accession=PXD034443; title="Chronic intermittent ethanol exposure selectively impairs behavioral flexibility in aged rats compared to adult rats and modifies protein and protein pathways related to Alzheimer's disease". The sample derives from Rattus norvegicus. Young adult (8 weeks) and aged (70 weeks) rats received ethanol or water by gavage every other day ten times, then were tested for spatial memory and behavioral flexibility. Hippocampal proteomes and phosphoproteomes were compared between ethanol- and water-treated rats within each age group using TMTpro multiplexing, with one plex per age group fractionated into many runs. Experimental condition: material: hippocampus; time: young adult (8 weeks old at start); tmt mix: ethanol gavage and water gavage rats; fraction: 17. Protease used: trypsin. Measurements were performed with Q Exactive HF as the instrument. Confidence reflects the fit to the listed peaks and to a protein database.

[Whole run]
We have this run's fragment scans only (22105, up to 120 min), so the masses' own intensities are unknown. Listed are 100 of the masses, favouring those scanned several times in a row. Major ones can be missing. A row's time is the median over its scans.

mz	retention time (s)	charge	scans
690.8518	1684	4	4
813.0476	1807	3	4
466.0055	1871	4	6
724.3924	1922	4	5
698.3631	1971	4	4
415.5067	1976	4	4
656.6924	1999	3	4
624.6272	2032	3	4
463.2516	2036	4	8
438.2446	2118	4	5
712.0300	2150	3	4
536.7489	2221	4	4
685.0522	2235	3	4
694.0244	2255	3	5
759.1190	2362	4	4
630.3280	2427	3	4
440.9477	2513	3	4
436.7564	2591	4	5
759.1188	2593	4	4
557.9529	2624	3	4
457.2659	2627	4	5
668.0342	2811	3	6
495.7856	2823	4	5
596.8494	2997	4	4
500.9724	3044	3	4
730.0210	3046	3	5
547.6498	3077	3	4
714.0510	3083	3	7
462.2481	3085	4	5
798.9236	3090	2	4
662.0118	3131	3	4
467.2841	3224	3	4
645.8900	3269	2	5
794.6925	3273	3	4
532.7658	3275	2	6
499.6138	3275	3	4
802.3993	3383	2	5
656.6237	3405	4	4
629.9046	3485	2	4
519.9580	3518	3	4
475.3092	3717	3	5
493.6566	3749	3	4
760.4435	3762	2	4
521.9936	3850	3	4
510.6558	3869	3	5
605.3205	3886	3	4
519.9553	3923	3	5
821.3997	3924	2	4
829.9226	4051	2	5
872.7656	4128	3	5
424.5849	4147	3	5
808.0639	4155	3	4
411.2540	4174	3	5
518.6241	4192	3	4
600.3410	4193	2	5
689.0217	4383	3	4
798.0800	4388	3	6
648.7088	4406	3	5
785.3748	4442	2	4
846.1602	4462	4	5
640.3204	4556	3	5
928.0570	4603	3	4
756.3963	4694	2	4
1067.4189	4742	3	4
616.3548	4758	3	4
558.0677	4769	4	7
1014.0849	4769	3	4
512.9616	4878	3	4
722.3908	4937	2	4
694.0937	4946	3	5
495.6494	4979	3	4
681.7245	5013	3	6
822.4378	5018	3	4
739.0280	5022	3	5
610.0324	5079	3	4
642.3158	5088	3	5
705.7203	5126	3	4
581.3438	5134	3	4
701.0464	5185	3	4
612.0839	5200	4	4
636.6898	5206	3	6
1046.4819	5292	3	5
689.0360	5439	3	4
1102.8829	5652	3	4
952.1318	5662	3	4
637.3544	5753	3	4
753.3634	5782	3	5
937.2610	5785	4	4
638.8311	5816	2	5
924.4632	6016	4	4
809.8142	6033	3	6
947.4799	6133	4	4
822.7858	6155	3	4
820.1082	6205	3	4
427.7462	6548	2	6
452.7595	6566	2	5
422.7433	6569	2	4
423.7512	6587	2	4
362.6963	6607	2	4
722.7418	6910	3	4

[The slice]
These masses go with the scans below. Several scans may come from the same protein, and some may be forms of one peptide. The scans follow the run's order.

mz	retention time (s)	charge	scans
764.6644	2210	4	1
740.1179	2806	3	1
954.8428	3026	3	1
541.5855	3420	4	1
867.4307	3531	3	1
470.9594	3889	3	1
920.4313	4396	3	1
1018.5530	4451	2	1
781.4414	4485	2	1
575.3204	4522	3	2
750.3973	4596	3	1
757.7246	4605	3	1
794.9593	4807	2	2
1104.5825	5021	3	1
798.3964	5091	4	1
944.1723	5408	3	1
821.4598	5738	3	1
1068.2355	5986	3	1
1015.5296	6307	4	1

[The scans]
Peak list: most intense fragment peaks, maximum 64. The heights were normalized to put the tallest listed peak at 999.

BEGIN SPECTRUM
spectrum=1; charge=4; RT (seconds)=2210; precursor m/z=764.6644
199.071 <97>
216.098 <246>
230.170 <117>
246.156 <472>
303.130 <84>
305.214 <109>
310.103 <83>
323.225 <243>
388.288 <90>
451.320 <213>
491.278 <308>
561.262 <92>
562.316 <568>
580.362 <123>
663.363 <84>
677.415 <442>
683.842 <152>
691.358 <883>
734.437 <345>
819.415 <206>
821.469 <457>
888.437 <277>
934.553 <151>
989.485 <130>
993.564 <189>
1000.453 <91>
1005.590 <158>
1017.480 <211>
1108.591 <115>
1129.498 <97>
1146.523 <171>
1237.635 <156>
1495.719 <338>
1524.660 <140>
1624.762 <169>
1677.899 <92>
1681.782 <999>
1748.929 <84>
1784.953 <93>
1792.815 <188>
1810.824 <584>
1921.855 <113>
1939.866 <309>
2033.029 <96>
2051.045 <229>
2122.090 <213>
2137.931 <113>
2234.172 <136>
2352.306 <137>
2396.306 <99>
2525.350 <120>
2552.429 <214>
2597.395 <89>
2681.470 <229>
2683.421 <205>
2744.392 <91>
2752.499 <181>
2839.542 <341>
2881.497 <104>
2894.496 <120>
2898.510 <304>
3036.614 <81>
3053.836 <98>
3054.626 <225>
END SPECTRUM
Proposed peptide: (+304.21)-TNSAETVESEK(+304.21)HEALSGPEK(+304.21)
Match confidence: 0.90
Fragment annotation: 451.320 = y(1), 580.362 = y(2), 677.415 = y(3), 734.437 = y(4), 821.469 = y(5), 934.553 = y(6), 1005.590 = y(7), 1784.953 = b(11), 2051.045 = b(13), 2122.090 = b(14), 2033.029 = b(13)-H2O, 305.214 = whole tag

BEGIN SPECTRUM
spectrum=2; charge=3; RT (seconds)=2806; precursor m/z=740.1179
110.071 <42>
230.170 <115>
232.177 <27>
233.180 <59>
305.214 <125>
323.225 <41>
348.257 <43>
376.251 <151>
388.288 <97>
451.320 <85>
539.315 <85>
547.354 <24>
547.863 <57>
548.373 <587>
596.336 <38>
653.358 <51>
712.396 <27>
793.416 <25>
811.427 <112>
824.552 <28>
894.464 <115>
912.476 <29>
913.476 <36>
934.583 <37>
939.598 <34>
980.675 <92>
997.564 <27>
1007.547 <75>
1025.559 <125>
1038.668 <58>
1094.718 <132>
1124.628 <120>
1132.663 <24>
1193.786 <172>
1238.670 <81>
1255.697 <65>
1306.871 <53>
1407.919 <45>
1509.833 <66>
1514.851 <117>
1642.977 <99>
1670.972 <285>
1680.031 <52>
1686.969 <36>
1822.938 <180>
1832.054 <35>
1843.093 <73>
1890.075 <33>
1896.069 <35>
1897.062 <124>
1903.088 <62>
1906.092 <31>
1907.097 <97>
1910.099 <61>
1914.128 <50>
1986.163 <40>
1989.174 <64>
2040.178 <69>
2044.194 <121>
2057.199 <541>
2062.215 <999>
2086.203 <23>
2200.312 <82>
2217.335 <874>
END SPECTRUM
Proposed peptide: (+304.21)-AYGGSATIVNK(+304.21)PK(+304.21)
Match confidence: 0.99
Fragment annotation: 451.320 = y(1), 548.373 = y(2), 980.675 = y(3), 1094.718 = y(4), 547.863 = y(4)++, 1193.786 = y(5), 1306.871 = y(6), 1407.919 = y(7), 1680.031 = y(11), 1843.093 = y(12), 376.251 = b(1), 539.315 = b(2), 596.336 = b(3), 653.358 = b(4), 811.427 = b(6), 912.476 = b(7), 1025.559 = b(8), 1124.628 = b(9), 1238.670 = b(10), 1670.972 = b(11), 793.416 = b(6)-H2O, 894.464 = b(7)-H2O, 1007.547 = b(8)-H2O, 348.257 = a(1), 997.564 = a(8), 1642.977 = a(11), 305.214 = whole tag

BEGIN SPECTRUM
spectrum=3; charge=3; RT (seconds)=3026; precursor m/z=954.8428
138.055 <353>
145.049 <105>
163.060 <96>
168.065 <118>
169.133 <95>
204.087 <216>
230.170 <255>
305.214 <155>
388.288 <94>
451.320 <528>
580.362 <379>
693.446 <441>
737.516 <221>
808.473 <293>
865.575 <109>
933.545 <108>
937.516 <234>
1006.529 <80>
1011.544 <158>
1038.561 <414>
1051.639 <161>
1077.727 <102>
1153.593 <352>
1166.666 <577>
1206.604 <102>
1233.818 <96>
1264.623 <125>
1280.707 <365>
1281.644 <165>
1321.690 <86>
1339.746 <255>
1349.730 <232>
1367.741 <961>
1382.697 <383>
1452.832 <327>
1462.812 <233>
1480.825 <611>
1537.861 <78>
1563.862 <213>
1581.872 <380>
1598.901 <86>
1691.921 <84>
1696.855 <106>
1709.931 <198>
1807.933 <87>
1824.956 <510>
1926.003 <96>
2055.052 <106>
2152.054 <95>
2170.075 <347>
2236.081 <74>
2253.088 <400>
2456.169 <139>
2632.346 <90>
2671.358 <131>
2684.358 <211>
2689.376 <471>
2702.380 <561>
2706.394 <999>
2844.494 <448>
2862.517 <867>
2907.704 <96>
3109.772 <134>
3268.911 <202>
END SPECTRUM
Proposed peptide: (+304.21)-K(+304.21)QGEDNSITQDTEDLEK(+304.21)
Match confidence: 0.99
Fragment annotation: 451.320 = y(1), 580.362 = y(2), 693.446 = y(3), 808.473 = y(4), 937.516 = y(5), 1038.561 = y(6), 1153.593 = y(7), 1281.644 = y(8), 1382.697 = y(9), 1696.855 = y(12), 737.516 = b(1), 865.575 = b(2), 1051.639 = b(4), 1166.666 = b(5), 1280.707 = b(6), 1367.741 = b(7), 1480.825 = b(8), 1581.872 = b(9), 1709.931 = b(10), 1824.956 = b(11), 1926.003 = b(12), 2055.052 = b(13), 2170.075 = b(14), 1206.604 = b(16)++, 1264.623 = y(8)-NH3, 1349.730 = b(7)-H2O, 1462.812 = b(8)-H2O, 1563.862 = b(9)-H2O, 1691.921 = b(10)-H2O, 1807.933 = b(11)-NH3, 2152.054 = b(14)-H2O, 1339.746 = a(7), 1452.832 = a(8), 2862.517 = precursor, 305.214 = whole tag

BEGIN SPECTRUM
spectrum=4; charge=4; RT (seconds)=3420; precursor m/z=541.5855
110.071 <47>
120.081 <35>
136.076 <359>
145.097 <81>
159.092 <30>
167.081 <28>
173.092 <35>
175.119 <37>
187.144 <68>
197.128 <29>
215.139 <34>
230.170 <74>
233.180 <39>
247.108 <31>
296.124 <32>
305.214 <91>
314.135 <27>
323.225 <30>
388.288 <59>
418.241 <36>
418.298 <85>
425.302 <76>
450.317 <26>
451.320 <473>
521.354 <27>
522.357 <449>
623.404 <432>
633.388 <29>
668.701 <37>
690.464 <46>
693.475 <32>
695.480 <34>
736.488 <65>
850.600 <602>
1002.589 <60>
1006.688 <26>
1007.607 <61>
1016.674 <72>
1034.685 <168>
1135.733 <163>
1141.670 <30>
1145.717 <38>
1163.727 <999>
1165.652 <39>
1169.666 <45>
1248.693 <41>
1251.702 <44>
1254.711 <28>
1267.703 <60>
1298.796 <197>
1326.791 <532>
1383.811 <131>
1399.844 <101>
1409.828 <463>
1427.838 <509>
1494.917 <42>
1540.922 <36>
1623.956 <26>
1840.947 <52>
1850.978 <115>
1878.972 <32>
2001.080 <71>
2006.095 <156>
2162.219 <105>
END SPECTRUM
Proposed peptide: (+304.21)-IK(+304.21)PSEYTLTAK(+304.21)
Match confidence: 0.99
Fragment annotation: 451.320 = y(1), 522.357 = y(2), 623.404 = y(3), 736.488 = y(4), 418.298 = b(1), 850.600 = b(2), 1034.685 = b(4), 1163.727 = b(5), 1326.791 = b(6), 1427.838 = b(7), 1540.922 = b(8), 1016.674 = b(4)-H2O, 1145.717 = b(5)-H2O, 1409.828 = b(7)-H2O, 1623.956 = b(9)-H2O, 1006.688 = a(4), 1135.733 = a(5), 1298.796 = a(6), 1399.844 = a(7), 145.097 = int. TA-CO, 173.092 = int. TA, 187.144 = int. TL-CO, 197.128 = int. TL-H2O, 215.139 = int. TL, 296.124 = int. PSE-H2O, 314.135 = int. PSE, 136.076 = imm(Y), 305.214 = whole tag

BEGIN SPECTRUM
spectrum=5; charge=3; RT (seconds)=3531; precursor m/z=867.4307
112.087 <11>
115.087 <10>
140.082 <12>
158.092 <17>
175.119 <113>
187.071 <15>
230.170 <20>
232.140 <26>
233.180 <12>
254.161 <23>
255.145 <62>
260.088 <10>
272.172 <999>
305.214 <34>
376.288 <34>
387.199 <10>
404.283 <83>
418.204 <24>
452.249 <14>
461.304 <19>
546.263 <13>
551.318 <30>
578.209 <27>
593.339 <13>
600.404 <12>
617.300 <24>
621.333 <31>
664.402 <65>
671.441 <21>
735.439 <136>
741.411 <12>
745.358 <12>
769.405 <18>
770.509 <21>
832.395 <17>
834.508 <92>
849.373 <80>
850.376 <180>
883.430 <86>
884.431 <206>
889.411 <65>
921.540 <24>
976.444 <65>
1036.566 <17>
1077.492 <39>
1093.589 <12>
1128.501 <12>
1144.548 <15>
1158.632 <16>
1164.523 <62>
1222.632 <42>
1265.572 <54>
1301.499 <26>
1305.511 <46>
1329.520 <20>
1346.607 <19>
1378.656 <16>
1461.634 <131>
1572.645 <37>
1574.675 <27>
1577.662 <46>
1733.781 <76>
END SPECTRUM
Proposed peptide: (+304.21)-M(+15.99)VLAVSDGELTSTSGSQAQGEGR
Match confidence: 0.99
Fragment annotation: 175.119 = y(1), 232.140 = y(2), 418.204 = y(4), 546.263 = y(5), 617.300 = y(6), 745.358 = y(7), 832.395 = y(8), 889.411 = y(9), 976.444 = y(10), 1077.492 = y(11), 1164.523 = y(12), 1265.572 = y(13), 1378.656 = y(14), 452.249 = b(1), 551.318 = b(2), 664.402 = b(3), 735.439 = b(4), 834.508 = b(5), 921.540 = b(6), 1036.566 = b(7), 1093.589 = b(8), 1222.632 = b(9), 158.092 = y(1)-NH3, 600.404 = b(3)-CH4SO, 671.441 = b(4)-CH4SO, 770.509 = b(5)-CH4SO, 1158.632 = b(9)-CH4SO, 260.088 = int. SDG, 112.087 = imm(R-NH3), 305.214 = whole tag
Probably co-isolated: (+304.21)-VGC(+57.02)FDPYSDDPR (2+), giving 272.172 = y(2), 387.199 = y(3), 461.304 = b(2), 621.333 = b(3), 849.373 = y(7), 883.430 = b(5)

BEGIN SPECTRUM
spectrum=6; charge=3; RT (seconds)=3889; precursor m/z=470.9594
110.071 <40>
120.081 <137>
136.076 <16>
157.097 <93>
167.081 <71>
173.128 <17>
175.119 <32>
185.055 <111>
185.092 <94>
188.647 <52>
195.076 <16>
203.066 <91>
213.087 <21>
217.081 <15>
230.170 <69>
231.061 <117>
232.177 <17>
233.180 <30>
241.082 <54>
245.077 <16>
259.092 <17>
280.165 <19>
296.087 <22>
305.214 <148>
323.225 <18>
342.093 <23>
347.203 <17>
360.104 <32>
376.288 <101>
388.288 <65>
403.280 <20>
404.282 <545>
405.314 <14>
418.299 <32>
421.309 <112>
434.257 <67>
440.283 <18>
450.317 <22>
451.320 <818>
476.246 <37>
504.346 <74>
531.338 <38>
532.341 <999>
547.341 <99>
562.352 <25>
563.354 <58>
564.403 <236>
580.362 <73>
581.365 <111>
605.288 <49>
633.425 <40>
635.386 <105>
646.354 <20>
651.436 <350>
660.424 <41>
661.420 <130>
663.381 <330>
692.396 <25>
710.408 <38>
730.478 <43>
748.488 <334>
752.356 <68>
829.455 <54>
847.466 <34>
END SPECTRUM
Proposed peptide: (+304.21)-VQMPSLK(+304.21)
Match confidence: 0.99
Fragment annotation: 451.320 = y(1), 564.403 = y(2), 651.436 = y(3), 748.488 = y(4), 404.282 = b(1), 532.341 = b(2), 663.381 = b(3), 847.466 = b(5), 633.425 = y(3)-H2O, 730.478 = y(4)-H2O, 646.354 = b(3)-NH3, 829.455 = b(5)-H2O, 376.288 = a(1), 504.346 = a(2), 635.386 = a(3), 157.097 = int. PS-CO, 167.081 = int. PS-H2O, 185.092 = int. PS, 305.214 = whole tag
Probably co-isolated: (+304.21)-ELIFEETAR (3+), giving 175.119 = y(1), 347.203 = y(3), 476.246 = y(4), 547.341 = b(2), 605.288 = y(5), 660.424 = b(3), 752.356 = y(6)

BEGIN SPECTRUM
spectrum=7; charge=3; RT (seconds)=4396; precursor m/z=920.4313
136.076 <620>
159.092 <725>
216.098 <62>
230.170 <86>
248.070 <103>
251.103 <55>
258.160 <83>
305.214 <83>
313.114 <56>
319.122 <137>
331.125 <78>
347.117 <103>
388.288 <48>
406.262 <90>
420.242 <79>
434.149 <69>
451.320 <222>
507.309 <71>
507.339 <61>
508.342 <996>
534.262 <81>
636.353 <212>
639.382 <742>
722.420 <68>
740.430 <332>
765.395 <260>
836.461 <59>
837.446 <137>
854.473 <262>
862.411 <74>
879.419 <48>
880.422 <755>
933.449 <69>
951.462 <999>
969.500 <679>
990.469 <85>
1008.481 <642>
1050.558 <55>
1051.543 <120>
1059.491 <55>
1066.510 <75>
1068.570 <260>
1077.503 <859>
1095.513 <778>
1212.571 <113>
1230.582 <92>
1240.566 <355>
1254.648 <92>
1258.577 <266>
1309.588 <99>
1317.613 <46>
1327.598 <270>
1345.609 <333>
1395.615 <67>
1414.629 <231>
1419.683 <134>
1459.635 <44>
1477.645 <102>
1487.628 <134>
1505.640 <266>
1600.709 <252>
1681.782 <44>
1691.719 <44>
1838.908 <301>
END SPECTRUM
Proposed peptide: (+304.21)-TTEEDAGSYSC(+57.02)WVDNTMGK(+304.21)
Match confidence: 0.99
Fragment annotation: 451.320 = y(1), 508.342 = y(2), 639.382 = y(3), 740.430 = y(4), 854.473 = y(5), 969.500 = y(6), 1068.570 = y(7), 1254.648 = y(8), 406.262 = b(1), 507.309 = b(2), 636.353 = b(3), 765.395 = b(4), 880.422 = b(5), 951.462 = b(6), 1008.481 = b(7), 1095.513 = b(8), 1258.577 = b(9), 1345.609 = b(10), 1505.640 = b(11), 1691.719 = b(12), 722.420 = y(4)-H2O, 836.461 = y(5)-H2O, 837.446 = y(5)-NH3, 1050.558 = y(7)-H2O, 1051.543 = y(7)-NH3, 862.411 = b(5)-H2O, 933.449 = b(6)-H2O, 990.469 = b(7)-H2O, 1077.503 = b(8)-H2O, 1240.566 = b(9)-H2O, 1327.598 = b(10)-H2O, 1487.628 = b(11)-H2O, 1230.582 = a(9), 1317.613 = a(10), 1477.645 = a(11), 216.098 = int. NT, 248.070 = int. SC(+57.02), 251.103 = int. SY, 313.114 = int. DNT-H2O, 319.122 = int. C(+57.02)W-CO, 331.125 = int. DNT, 347.117 = int. C(+57.02)W, 434.149 = int. SC(+57.02)W, 136.076 = imm(Y), 159.092 = imm(W), 305.214 = whole tag

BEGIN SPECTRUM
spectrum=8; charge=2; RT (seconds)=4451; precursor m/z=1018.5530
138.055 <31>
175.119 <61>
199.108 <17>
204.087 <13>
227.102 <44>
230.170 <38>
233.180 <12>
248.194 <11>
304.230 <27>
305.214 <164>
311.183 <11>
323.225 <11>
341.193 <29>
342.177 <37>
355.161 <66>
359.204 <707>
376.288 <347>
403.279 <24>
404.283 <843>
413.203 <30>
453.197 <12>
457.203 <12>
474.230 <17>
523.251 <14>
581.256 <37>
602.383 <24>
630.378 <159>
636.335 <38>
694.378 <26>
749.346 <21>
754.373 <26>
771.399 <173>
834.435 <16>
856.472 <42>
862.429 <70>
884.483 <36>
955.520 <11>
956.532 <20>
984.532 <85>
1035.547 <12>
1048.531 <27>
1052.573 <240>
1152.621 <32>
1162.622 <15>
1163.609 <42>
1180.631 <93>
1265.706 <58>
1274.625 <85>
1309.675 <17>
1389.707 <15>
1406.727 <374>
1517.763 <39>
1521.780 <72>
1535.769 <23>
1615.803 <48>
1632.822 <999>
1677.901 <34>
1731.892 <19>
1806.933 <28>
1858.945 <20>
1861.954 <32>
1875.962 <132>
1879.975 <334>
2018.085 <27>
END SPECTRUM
Proposed peptide: (+304.21)-VPEPEQPALPSLDPSR
Match confidence: 0.99
Fragment annotation: 175.119 = y(1), 359.204 = y(3), 474.230 = y(4), 771.399 = y(7), 884.483 = y(8), 955.520 = y(9), 1052.573 = y(10), 1180.631 = y(11), 1309.675 = y(12), 1406.727 = y(13), 1535.769 = y(14), 1632.822 = y(15), 404.283 = b(1), 630.378 = b(3), 856.472 = b(5), 984.532 = b(6), 1152.621 = b(8), 1265.706 = b(9), 1677.901 = b(13), 341.193 = y(3)-H2O, 342.177 = y(3)-NH3, 457.203 = y(4)-NH3, 754.373 = y(7)-NH3, 1035.547 = y(10)-NH3, 1162.622 = y(11)-H2O, 1163.609 = y(11)-NH3, 1389.707 = y(13)-NH3, 1517.763 = y(14)-H2O, 1615.803 = y(15)-NH3, 376.288 = a(1), 602.383 = a(3), 956.532 = a(6), 199.108 = int. PE-CO, 227.102 = int. PE, 355.161 = int. PEQ, 413.203 = int. PSLD, 453.197 = int. PEPE, 523.251 = int. PEQPA, 581.256 = int. PEPEQ, 636.335 = int. PEQPAL, 305.214 = whole tag

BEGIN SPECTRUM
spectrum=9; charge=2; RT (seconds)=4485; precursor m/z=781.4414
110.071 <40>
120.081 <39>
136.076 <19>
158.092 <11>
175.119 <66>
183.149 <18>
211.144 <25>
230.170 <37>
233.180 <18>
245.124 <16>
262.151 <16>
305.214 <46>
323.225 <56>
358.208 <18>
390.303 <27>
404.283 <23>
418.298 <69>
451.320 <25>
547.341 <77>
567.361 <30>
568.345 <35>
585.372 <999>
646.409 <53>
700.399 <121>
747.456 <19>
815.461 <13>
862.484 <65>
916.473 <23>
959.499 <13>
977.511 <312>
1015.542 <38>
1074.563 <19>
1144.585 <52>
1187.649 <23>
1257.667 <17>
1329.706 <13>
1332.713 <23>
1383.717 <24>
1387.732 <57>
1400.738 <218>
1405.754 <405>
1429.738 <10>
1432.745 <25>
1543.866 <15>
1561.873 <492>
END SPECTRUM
Proposed peptide: (+304.21)-LEVTDDPLLSR
Match confidence: 0.99
Fragment annotation: 175.119 = y(1), 262.151 = y(2), 585.372 = y(5), 700.399 = y(6), 916.473 = y(8), 1015.542 = y(9), 1144.585 = y(10), 418.298 = b(1), 547.341 = b(2), 646.409 = b(3), 747.456 = b(4), 862.484 = b(5), 977.511 = b(6), 1074.563 = b(7), 1187.649 = b(8), 158.092 = y(1)-NH3, 245.124 = y(2)-NH3, 358.208 = y(3)-NH3, 567.361 = y(5)-H2O, 568.345 = y(5)-NH3, 959.499 = b(6)-H2O, 390.303 = a(1), 1561.873 = precursor, 183.149 = int. PL-CO, 211.144 = int. PL, 305.214 = whole tag

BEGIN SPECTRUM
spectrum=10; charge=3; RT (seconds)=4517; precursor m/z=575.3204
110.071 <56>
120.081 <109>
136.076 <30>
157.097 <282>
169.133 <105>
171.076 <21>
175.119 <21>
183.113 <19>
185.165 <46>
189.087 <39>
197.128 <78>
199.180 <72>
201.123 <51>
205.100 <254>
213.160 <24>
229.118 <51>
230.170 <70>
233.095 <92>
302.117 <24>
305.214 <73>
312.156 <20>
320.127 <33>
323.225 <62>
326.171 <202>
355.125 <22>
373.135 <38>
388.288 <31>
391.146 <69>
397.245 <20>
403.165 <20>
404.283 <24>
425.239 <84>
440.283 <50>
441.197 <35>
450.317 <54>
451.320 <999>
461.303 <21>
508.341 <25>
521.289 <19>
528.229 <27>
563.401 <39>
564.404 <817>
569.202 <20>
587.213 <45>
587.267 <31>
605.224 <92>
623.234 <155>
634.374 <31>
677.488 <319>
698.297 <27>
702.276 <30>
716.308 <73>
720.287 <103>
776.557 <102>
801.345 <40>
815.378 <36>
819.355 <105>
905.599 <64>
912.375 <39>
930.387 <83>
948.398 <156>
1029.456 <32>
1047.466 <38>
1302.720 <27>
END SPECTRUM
Proposed peptide: TMSTSDPVEVLIK(+304.21)
Match confidence: 0.99
Fragment annotation: 451.320 = y(1), 564.404 = y(2), 677.488 = y(3), 776.557 = y(4), 905.599 = y(5), 233.095 = b(2), 320.127 = b(3), 623.234 = b(6), 720.287 = b(7), 819.355 = b(8), 948.398 = b(9), 1047.466 = b(10), 302.117 = b(3)-H2O, 403.165 = b(4)-H2O, 605.224 = b(6)-H2O, 702.276 = b(7)-H2O, 801.345 = b(8)-H2O, 930.387 = b(9)-H2O, 1029.456 = b(10)-H2O, 205.100 = a(2), 169.133 = int. PV-CO, 171.076 = int. ST-H2O, 185.165 = int. VL-CO, 189.087 = int. ST, 197.128 = int. PV, 201.123 = int. VE-CO, 213.160 = int. VL, 229.118 = int. VE, 312.156 = int. DPV, 326.171 = int. PVE, 391.146 = int. STSD, 425.239 = int. PVEV, 441.197 = int. DPVE, 305.214 = whole tag

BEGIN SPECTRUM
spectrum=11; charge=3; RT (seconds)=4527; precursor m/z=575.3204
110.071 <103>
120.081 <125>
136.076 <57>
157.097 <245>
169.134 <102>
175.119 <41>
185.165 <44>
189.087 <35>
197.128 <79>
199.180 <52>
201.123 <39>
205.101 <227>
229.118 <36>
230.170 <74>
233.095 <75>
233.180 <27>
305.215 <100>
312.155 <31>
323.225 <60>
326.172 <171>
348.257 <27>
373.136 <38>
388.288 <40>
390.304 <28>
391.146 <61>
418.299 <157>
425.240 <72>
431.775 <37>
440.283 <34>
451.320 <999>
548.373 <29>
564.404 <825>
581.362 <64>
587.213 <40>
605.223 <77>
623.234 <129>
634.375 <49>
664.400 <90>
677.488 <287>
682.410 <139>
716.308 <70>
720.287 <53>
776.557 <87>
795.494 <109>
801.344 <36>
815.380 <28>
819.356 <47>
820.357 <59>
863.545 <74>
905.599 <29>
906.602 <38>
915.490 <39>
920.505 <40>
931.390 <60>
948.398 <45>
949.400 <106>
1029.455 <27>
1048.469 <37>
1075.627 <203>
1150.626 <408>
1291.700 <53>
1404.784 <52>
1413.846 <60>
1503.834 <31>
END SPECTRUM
Same precursor as scan 10 and at about the same time. The peaks in common include that scan's b(7), b(8), b(9), y(1), y(2), y(3), y(4) and y(5).
Proposed peptide: TMSTSDPVEVLIK(+304.21)
Match confidence: 0.99
Fragment annotation: 451.320 = y(1), 564.404 = y(2), 677.488 = y(3), 776.557 = y(4), 905.599 = y(5), 233.095 = b(2), 623.234 = b(6), 720.287 = b(7), 819.356 = b(8), 948.398 = b(9), 605.223 = b(6)-H2O, 801.344 = b(8)-H2O, 1029.455 = b(10)-H2O, 205.101 = a(2), 169.134 = int. PV-CO, 189.087 = int. ST, 197.128 = int. PV, 201.123 = int. VE-CO, 229.118 = int. VE, 312.155 = int. DPV, 326.172 = int. PVE, 391.146 = int. STSD, 425.240 = int. PVEV, 305.215 = whole tag

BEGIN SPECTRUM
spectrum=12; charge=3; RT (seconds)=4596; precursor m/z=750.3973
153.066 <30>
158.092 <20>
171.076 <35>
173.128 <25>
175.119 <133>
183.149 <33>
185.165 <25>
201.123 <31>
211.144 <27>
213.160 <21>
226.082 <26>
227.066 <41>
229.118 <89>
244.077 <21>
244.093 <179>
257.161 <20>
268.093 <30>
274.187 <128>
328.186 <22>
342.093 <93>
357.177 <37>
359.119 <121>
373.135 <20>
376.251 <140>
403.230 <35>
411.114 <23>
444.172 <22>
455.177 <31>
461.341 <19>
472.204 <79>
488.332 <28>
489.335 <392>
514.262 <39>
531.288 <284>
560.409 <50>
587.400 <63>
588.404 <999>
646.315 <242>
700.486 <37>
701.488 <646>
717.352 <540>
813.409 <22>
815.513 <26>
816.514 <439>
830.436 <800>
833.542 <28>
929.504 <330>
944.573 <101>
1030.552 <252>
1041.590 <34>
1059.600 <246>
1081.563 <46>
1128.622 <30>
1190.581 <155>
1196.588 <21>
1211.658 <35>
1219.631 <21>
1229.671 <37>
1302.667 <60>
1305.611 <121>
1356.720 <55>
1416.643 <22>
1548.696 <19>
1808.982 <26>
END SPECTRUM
Proposed peptide: (+304.21)-ALVLDQDC(+57.02)TVLADQEVR
Match confidence: 0.99
Fragment annotation: 175.119 = y(1), 274.187 = y(2), 403.230 = y(3), 531.288 = y(4), 646.315 = y(5), 717.352 = y(6), 830.436 = y(7), 929.504 = y(8), 1030.552 = y(9), 1190.581 = y(10), 1305.611 = y(11), 1548.696 = y(13), 376.251 = b(1), 489.335 = b(2), 588.404 = b(3), 701.488 = b(4), 816.514 = b(5), 944.573 = b(6), 1059.600 = b(7), 1219.631 = b(8), 158.092 = y(1)-NH3, 257.161 = y(2)-NH3, 514.262 = y(4)-NH3, 813.409 = y(7)-NH3, 1416.643 = y(12)-NH3, 1041.590 = b(7)-H2O, 1302.667 = b(9)-H2O, 461.341 = a(2), 560.409 = a(3), 173.128 = int. TV-CO, 185.165 = int. LV-CO, 201.123 = int. TV, 213.160 = int. LV, 229.118 = int. LD, 244.093 = int. DQ, 328.186 = int. VLD, 357.177 = int. LDQ, 359.119 = int. DQD, 373.135 = int. DQE, 444.172 = int. ADQE, 472.204 = int. LDQD

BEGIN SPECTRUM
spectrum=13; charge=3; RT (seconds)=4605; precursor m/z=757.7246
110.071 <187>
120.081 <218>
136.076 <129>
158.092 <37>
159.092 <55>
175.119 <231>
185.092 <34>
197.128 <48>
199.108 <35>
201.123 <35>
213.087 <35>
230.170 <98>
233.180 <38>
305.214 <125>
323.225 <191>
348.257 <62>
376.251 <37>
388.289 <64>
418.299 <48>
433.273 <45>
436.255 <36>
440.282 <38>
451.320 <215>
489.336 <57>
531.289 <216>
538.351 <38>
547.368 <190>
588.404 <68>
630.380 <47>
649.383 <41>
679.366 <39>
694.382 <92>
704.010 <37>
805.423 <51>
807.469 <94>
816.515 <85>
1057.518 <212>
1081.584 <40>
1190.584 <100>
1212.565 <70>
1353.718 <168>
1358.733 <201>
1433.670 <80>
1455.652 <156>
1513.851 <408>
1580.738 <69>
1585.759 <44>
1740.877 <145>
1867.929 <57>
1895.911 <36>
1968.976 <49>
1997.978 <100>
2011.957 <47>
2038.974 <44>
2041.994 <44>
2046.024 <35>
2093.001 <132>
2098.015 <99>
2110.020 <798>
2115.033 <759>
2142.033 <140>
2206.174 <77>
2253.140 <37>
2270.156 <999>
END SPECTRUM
Compared with scan 12, this peptide measures about 21.98 Da heavier. Recurring here: that scan's b(1), b(2), b(3), b(5), y(1), y(4) and y(10). Moved by the same mass: scan 12's b(7) to 1081.584.
Proposed peptide: (+304.21)-ALVLDQDC(+57.02)TVLADQEVR plus a sodium ion in place of a proton (+21.982 Da), site not determined
Match confidence: 0.90
Fragment annotation: 175.119 = y(1), 531.289 = y(4), 1190.584 = y(10), 1455.652 = y(12), 1895.911 = y(16), 376.251 = b(1), 489.336 = b(2), 588.404 = b(3), 816.515 = b(5), 1081.584 = b(7), 1740.877 = b(13), 1997.978 = b(15), 158.092 = y(1)-NH3, 348.257 = a(1), 305.214 = whole tag

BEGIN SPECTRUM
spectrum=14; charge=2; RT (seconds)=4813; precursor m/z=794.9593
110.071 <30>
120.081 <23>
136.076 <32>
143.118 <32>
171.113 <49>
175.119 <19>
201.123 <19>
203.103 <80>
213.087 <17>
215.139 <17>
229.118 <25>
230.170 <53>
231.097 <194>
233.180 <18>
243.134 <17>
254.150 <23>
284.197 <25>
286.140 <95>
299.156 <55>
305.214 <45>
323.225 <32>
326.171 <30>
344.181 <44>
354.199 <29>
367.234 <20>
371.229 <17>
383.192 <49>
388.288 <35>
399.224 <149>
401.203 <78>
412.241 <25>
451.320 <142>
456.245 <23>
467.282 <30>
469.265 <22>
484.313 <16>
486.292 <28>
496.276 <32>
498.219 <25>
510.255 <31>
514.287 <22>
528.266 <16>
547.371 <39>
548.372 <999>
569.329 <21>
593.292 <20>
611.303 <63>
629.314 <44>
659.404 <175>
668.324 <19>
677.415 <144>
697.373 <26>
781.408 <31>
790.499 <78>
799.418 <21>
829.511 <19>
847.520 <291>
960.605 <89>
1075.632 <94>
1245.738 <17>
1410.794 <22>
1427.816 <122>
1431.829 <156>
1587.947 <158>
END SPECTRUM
Proposed peptide: TELGLDLGLEPK(+304.21)
Match confidence: 0.99
Fragment annotation: 451.320 = y(1), 548.372 = y(2), 677.415 = y(3), 790.499 = y(4), 847.520 = y(5), 960.605 = y(6), 1075.632 = y(7), 1245.738 = y(9), 231.097 = b(2), 344.181 = b(3), 401.203 = b(4), 514.287 = b(5), 629.314 = b(6), 799.418 = b(8), 659.404 = y(3)-H2O, 829.511 = y(5)-H2O, 213.087 = b(2)-H2O, 326.171 = b(3)-H2O, 383.192 = b(4)-H2O, 496.276 = b(5)-H2O, 611.303 = b(6)-H2O, 781.408 = b(8)-H2O, 203.103 = a(2), 486.292 = a(5), 143.118 = int. LG-CO, 171.113 = int. LG, 201.123 = int. LD-CO, 215.139 = int. EL-CO, 229.118 = int. LD, 243.134 = int. EL, 284.197 = int. LGL, 286.140 = int. GLD, 399.224 = int. LGLD, 305.214 = whole tag

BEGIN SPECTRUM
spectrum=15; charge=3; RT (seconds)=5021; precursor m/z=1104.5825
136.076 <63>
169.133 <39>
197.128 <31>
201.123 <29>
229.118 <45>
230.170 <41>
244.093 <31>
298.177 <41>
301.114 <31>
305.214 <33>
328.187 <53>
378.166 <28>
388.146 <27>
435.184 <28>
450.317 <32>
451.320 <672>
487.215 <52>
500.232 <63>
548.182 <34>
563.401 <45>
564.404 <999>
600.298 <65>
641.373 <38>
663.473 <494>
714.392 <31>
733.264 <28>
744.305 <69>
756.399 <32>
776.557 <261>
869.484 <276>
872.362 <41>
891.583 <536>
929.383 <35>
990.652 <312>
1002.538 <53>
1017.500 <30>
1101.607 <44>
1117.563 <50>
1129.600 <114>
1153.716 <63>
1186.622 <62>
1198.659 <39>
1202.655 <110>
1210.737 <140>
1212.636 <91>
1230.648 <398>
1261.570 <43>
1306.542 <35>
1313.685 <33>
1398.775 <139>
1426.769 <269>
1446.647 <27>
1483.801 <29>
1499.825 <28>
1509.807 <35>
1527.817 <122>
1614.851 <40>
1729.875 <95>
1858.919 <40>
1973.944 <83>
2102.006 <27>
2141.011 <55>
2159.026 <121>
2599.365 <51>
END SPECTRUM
Proposed peptide: IDGSQVIRPYTPVTSDEDQGYVDLVIK(+304.21)
Match confidence: 0.99
Fragment annotation: 451.320 = y(1), 564.404 = y(2), 663.473 = y(3), 776.557 = y(4), 891.583 = y(5), 990.652 = y(6), 1153.716 = y(7), 1210.737 = y(8), 2599.365 = y(20), 229.118 = b(2), 600.298 = b(6), 869.484 = b(8), 1129.600 = b(10), 1230.648 = b(11), 1426.769 = b(13), 1527.817 = b(14), 1614.851 = b(15), 1729.875 = b(16), 1858.919 = b(17), 1973.944 = b(18), 2102.006 = b(19), 2159.026 = b(20), 1212.636 = b(11)-H2O, 1509.807 = b(14)-H2O, 2141.011 = b(20)-H2O, 201.123 = a(2), 1101.607 = a(10), 1202.655 = a(11), 1398.775 = a(13), 1499.825 = a(14), 169.133 = int. PV-CO, 197.128 = int. PV, 244.093 = int. DQ, 298.177 = int. TPV, 301.114 = int. DQG, 328.187 = int. VDL, 378.166 = int. YVD, 388.146 = int. DGSQ, 435.184 = int. GYVD, 500.232 = int. PVTSD, 136.076 = imm(Y), 305.214 = whole tag

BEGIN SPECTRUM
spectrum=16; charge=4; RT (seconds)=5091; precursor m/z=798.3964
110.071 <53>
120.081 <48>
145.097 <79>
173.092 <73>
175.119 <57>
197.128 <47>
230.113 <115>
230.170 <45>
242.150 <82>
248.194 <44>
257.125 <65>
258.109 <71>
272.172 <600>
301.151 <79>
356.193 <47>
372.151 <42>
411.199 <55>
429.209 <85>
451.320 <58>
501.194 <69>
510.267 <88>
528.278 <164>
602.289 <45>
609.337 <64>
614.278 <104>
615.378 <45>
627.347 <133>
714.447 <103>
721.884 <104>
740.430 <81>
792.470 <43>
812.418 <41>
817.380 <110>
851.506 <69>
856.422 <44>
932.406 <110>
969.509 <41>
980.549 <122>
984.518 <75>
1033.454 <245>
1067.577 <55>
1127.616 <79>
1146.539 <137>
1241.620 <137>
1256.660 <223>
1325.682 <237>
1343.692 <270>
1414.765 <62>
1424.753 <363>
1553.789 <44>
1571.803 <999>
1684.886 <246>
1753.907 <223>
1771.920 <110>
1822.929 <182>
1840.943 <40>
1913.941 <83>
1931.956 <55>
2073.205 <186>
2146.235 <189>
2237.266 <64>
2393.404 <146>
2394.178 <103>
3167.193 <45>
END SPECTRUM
Proposed peptide: (+304.21)-NPVVHEFESVELSC(+57.02)IITDSQTNDPR
Match confidence: 0.99
Fragment annotation: 175.119 = y(1), 272.172 = y(2), 602.289 = y(5), 817.380 = y(7), 932.406 = y(8), 1033.454 = y(9), 1146.539 = y(10), 615.378 = b(3), 714.447 = b(4), 851.506 = b(5), 980.549 = b(6), 1127.616 = b(7), 1256.660 = b(8), 1343.692 = b(9), 721.884 = b(10)++, 1571.803 = b(11), 1684.886 = b(12), 1771.920 = b(13), 1931.956 = b(14), 1241.620 = y(11)-H2O, 1325.682 = b(9)-H2O, 1424.753 = b(10)-H2O, 1553.789 = b(11)-H2O, 1753.907 = b(13)-H2O, 1913.941 = b(14)-H2O, 197.128 = int. PV, 230.113 = int. QT, 110.071 = imm(H), 120.081 = imm(F)

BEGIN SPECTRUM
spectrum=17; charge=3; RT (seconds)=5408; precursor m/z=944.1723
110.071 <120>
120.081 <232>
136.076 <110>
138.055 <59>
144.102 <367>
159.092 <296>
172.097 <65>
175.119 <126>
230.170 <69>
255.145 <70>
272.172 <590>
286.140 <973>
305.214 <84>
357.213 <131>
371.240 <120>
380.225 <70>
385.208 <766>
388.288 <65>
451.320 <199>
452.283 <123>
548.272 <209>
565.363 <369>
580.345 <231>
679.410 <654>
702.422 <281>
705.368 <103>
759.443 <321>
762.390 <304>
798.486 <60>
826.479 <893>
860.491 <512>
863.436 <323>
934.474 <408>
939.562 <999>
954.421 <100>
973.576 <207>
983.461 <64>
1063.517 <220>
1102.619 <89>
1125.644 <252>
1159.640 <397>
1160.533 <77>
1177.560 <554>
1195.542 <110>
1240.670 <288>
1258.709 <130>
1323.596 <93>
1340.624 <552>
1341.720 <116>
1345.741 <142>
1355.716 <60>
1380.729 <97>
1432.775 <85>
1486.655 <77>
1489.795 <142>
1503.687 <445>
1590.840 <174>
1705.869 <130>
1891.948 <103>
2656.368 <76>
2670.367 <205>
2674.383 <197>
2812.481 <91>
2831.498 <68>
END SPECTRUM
Proposed peptide: (+304.21)-FGAVFLWDTGSSVGEITGHNK(+304.21)
Match confidence: 0.99
Fragment annotation: 451.320 = y(1), 565.363 = y(2), 702.422 = y(3), 759.443 = y(4), 380.225 = y(4)++, 860.491 = y(5), 973.576 = y(6), 1102.619 = y(7), 1159.640 = y(8), 1258.709 = y(9), 1345.741 = y(10), 1432.775 = y(11), 1489.795 = y(12), 1590.840 = y(13), 1705.869 = y(14), 1891.948 = y(15), 452.283 = b(1), 580.345 = b(3), 679.410 = b(4), 826.479 = b(5), 939.562 = b(6), 1125.644 = b(7), 1240.670 = b(8), 1341.720 = b(9), 1380.729 = b(10)-H2O, 798.486 = a(5), 286.140 = int. VGE, 110.071 = imm(H), 120.081 = imm(F), 159.092 = imm(W), 305.214 = whole tag

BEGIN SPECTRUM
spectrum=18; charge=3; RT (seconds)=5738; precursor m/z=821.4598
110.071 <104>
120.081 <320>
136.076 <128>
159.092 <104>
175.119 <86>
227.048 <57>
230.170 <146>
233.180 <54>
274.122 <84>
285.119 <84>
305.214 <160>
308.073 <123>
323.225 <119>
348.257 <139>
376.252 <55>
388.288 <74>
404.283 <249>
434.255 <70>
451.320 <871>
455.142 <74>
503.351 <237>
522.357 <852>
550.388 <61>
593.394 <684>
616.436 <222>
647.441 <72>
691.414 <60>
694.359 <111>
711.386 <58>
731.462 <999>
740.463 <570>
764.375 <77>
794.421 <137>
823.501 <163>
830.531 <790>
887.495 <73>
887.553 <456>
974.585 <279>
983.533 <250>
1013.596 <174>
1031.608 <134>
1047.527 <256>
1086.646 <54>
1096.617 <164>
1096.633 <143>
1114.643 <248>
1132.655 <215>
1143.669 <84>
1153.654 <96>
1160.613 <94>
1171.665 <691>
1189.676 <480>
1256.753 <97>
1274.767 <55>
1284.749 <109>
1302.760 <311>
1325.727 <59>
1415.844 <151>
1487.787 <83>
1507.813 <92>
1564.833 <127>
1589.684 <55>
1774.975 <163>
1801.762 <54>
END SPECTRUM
Proposed peptide: (+304.21)-VVLDVGSGTGILC(+57.02)M(+15.99)FAAK(+304.21)
Match confidence: 0.99
Fragment annotation: 451.320 = y(1), 522.357 = y(2), 593.394 = y(3), 740.463 = y(4), 887.495 = y(5), 1047.527 = y(6), 1160.613 = y(7), 404.283 = b(1), 503.351 = b(2), 616.436 = b(3), 731.462 = b(4), 830.531 = b(5), 887.553 = b(6), 974.585 = b(7), 1031.608 = b(8), 1132.655 = b(9), 1189.676 = b(10), 1302.760 = b(11), 1415.844 = b(12), 823.501 = y(5)-CH4SO, 983.533 = y(6)-CH4SO, 1096.617 = y(7)-CH4SO, 1013.596 = b(8)-H2O, 1114.643 = b(9)-H2O, 1171.665 = b(10)-H2O, 1284.749 = b(11)-H2O, 1274.767 = a(11), 274.122 = int. LC(+57.02), 308.073 = int. C(+57.02)M(+15.99), 455.142 = int. C(+57.02)M(+15.99)F, 120.081 = imm(F), 305.214 = whole tag

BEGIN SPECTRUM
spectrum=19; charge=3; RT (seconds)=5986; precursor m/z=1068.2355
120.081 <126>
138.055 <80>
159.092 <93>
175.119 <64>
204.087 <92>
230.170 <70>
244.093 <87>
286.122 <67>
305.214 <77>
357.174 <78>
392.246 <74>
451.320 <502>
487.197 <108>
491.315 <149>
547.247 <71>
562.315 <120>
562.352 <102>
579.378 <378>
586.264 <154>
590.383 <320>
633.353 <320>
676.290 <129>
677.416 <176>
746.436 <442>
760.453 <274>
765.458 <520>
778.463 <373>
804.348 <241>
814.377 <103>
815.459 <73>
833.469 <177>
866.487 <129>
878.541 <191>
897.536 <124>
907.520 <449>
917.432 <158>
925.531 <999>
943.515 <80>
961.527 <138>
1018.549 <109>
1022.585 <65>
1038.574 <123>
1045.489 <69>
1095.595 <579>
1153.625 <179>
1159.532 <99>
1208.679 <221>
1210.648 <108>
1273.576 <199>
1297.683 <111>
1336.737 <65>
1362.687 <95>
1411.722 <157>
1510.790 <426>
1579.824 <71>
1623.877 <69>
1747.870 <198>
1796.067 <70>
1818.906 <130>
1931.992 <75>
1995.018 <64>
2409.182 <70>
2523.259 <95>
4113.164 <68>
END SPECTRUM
Proposed peptide: (+304.21)-SVVSTFPMGSNVLDQQLGC(+57.02)LWQK(+304.21)
Match confidence: 0.99
Fragment annotation: 451.320 = y(1), 579.378 = y(2), 765.458 = y(3), 878.541 = y(4), 1038.574 = y(5), 1095.595 = y(6), 1208.679 = y(7), 1336.737 = y(8), 1579.824 = y(10), 392.246 = b(1), 491.315 = b(2), 590.383 = b(3), 677.416 = b(4), 778.463 = b(5), 925.531 = b(6), 1022.585 = b(7), 1153.625 = b(8), 1210.648 = b(9), 1297.683 = b(10), 1411.722 = b(11), 1510.790 = b(12), 1623.877 = b(13), 1995.018 = b(16), 562.352 = y(2)-NH3, 760.453 = b(5)-H2O, 907.520 = b(6)-H2O, 897.536 = a(6), 244.093 = int. DQ, 286.122 = int. PMG, 487.197 = int. PMGSN, 586.264 = int. PMGSNV, 120.081 = imm(F), 159.092 = imm(W), 305.214 = whole tag

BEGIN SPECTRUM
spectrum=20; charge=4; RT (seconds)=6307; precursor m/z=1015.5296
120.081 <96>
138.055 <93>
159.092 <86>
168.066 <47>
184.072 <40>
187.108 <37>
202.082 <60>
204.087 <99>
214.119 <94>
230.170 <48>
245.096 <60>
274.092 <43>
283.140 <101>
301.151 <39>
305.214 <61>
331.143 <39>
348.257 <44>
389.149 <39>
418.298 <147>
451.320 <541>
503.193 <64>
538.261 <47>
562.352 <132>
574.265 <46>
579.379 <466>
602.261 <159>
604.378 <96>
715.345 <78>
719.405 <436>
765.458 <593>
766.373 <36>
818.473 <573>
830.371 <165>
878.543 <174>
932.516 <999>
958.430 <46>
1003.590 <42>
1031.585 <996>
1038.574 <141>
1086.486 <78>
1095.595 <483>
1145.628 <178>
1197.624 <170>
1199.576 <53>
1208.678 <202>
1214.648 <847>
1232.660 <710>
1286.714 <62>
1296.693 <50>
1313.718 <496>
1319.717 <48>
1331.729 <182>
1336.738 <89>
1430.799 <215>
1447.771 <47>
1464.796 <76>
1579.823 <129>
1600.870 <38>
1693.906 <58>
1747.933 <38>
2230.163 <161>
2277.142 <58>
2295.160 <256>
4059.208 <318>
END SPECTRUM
Against scan 19, the neutral mass is about 856.40 Da heavier. Recurring here: scan 19's y(2), y(3), y(4), y(5), y(6), y(7), y(8) and y(10).
Proposed peptide: (+304.21)-IWDVNVNSVVSTFPM(+15.99)GSNVLDQQLGC(+57.02)LWQK(+304.21)
Match confidence: 0.99
Fragment annotation: 451.320 = y(1), 579.379 = y(2), 765.458 = y(3), 878.543 = y(4), 1038.574 = y(5), 1095.595 = y(6), 1208.678 = y(7), 1336.738 = y(8), 1464.796 = y(9), 1579.823 = y(10), 418.298 = b(1), 604.378 = b(2), 719.405 = b(3), 818.473 = b(4), 932.516 = b(5), 1031.585 = b(6), 1145.628 = b(7), 1232.660 = b(8), 1331.729 = b(9), 1430.799 = b(10), 562.352 = y(2)-NH3, 1319.717 = y(8)-NH3, 1447.771 = y(9)-NH3, 2230.163 = y(17)-CH4SO, 2277.142 = y(17)-NH3, 1214.648 = b(8)-H2O, 1313.718 = b(9)-H2O, 1600.870 = b(12)-H2O, 1747.933 = b(13)-H2O, 1003.590 = a(6), 184.072 = int. NS-H2O, 187.108 = int. SV, 202.082 = int. NS, 214.119 = int. VN, 245.096 = int. PM(+15.99), 283.140 = int. VNS-H2O, 301.151 = int. VNS, 331.143 = int. LGC(+57.02), 389.149 = int. PM(+15.99)GS, 503.193 = int. PM(+15.99)GSN, 602.261 = int. PM(+15.99)GSNV, 120.081 = imm(F), 159.092 = imm(W), 305.214 = whole tag

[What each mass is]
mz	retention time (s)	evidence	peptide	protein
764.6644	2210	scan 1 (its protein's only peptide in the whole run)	(+304.21)-TNSAETVESEK(+304.21)HEALSGPEK(+304.21)	Mindy1 (rests on one peptide)
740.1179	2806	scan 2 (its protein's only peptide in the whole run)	(+304.21)-AYGGSATIVNK(+304.21)PK(+304.21)	Tmcc3 (rests on one peptide)
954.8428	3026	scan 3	(+304.21)-K(+304.21)QGEDNSITQDTEDLEK(+304.21)	Mtdh
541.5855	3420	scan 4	(+304.21)-IK(+304.21)PSEYTLTAK(+304.21)	Slc44a1
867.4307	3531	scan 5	(+304.21)-M(+15.99)VLAVSDGELTSTSGSQAQGEGR	Rgs14
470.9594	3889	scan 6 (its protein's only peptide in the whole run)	(+304.21)-VQMPSLK(+304.21)	Ahnak2 (rests on one peptide)
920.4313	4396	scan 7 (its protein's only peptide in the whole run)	(+304.21)-TTEEDAGSYSC(+57.02)WVDNTMGK(+304.21)	Chl1 (rests on one peptide)
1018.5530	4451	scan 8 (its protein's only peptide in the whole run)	(+304.21)-VPEPEQPALPSLDPSR	Ppp1r12c (rests on one peptide)
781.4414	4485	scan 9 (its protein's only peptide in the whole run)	(+304.21)-LEVTDDPLLSR	Mxra8 (rests on one peptide)
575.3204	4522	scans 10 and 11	TMSTSDPVEVLIK(+304.21)	Mtdh
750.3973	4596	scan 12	(+304.21)-ALVLDQDC(+57.02)TVLADQEVR	Rgs14
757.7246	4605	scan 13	(+304.21)-ALVLDQDC(+57.02)TVLADQEVR with a sodium ion in place of a proton (+21.982 Da); the site is not settled	Rgs14
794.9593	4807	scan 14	TELGLDLGLEPK(+304.21)	Mtdh
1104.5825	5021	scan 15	IDGSQVIRPYTPVTSDEDQGYVDLVIK(+304.21)	Cyb5r1
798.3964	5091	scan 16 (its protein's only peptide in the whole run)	(+304.21)-NPVVHEFESVELSC(+57.02)IITDSQTNDPR	Jam3 (rests on one peptide)
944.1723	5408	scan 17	(+304.21)-FGAVFLWDTGSSVGEITGHNK(+304.21)	Wdr1
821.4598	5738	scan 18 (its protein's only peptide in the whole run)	(+304.21)-VVLDVGSGTGILC(+57.02)M(+15.99)FAAK(+304.21)	Prmt1 (rests on one peptide)
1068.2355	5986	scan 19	(+304.21)-SVVSTFPMGSNVLDQQLGC(+57.02)LWQK(+304.21)	Wdr1
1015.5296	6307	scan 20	(+304.21)-IWDVNVNSVVSTFPM(+15.99)GSNVLDQQLGC(+57.02)LWQK(+304.21)	Wdr1

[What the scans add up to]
- Scans 3, 10, 11 and 14: 3 peptides of Protein LYRIC (Mtdh, Q9Z1W6). These scans cover residues 34-45, 450-466 and 491-503 of its 581 residues.
- Scans 5, 12 and 13: 2 peptides of Regulator of G-protein signaling 14 (Rgs14, O08773). These scans cover residues 15-37 and 351-367 of its 544 residues.
- Scans 17, 19 and 20: 3 peptides of WD repeat-containing protein 1 (Wdr1, Q5RKI0). These scans cover residues 127-147 and 260-289 of its 606 residues.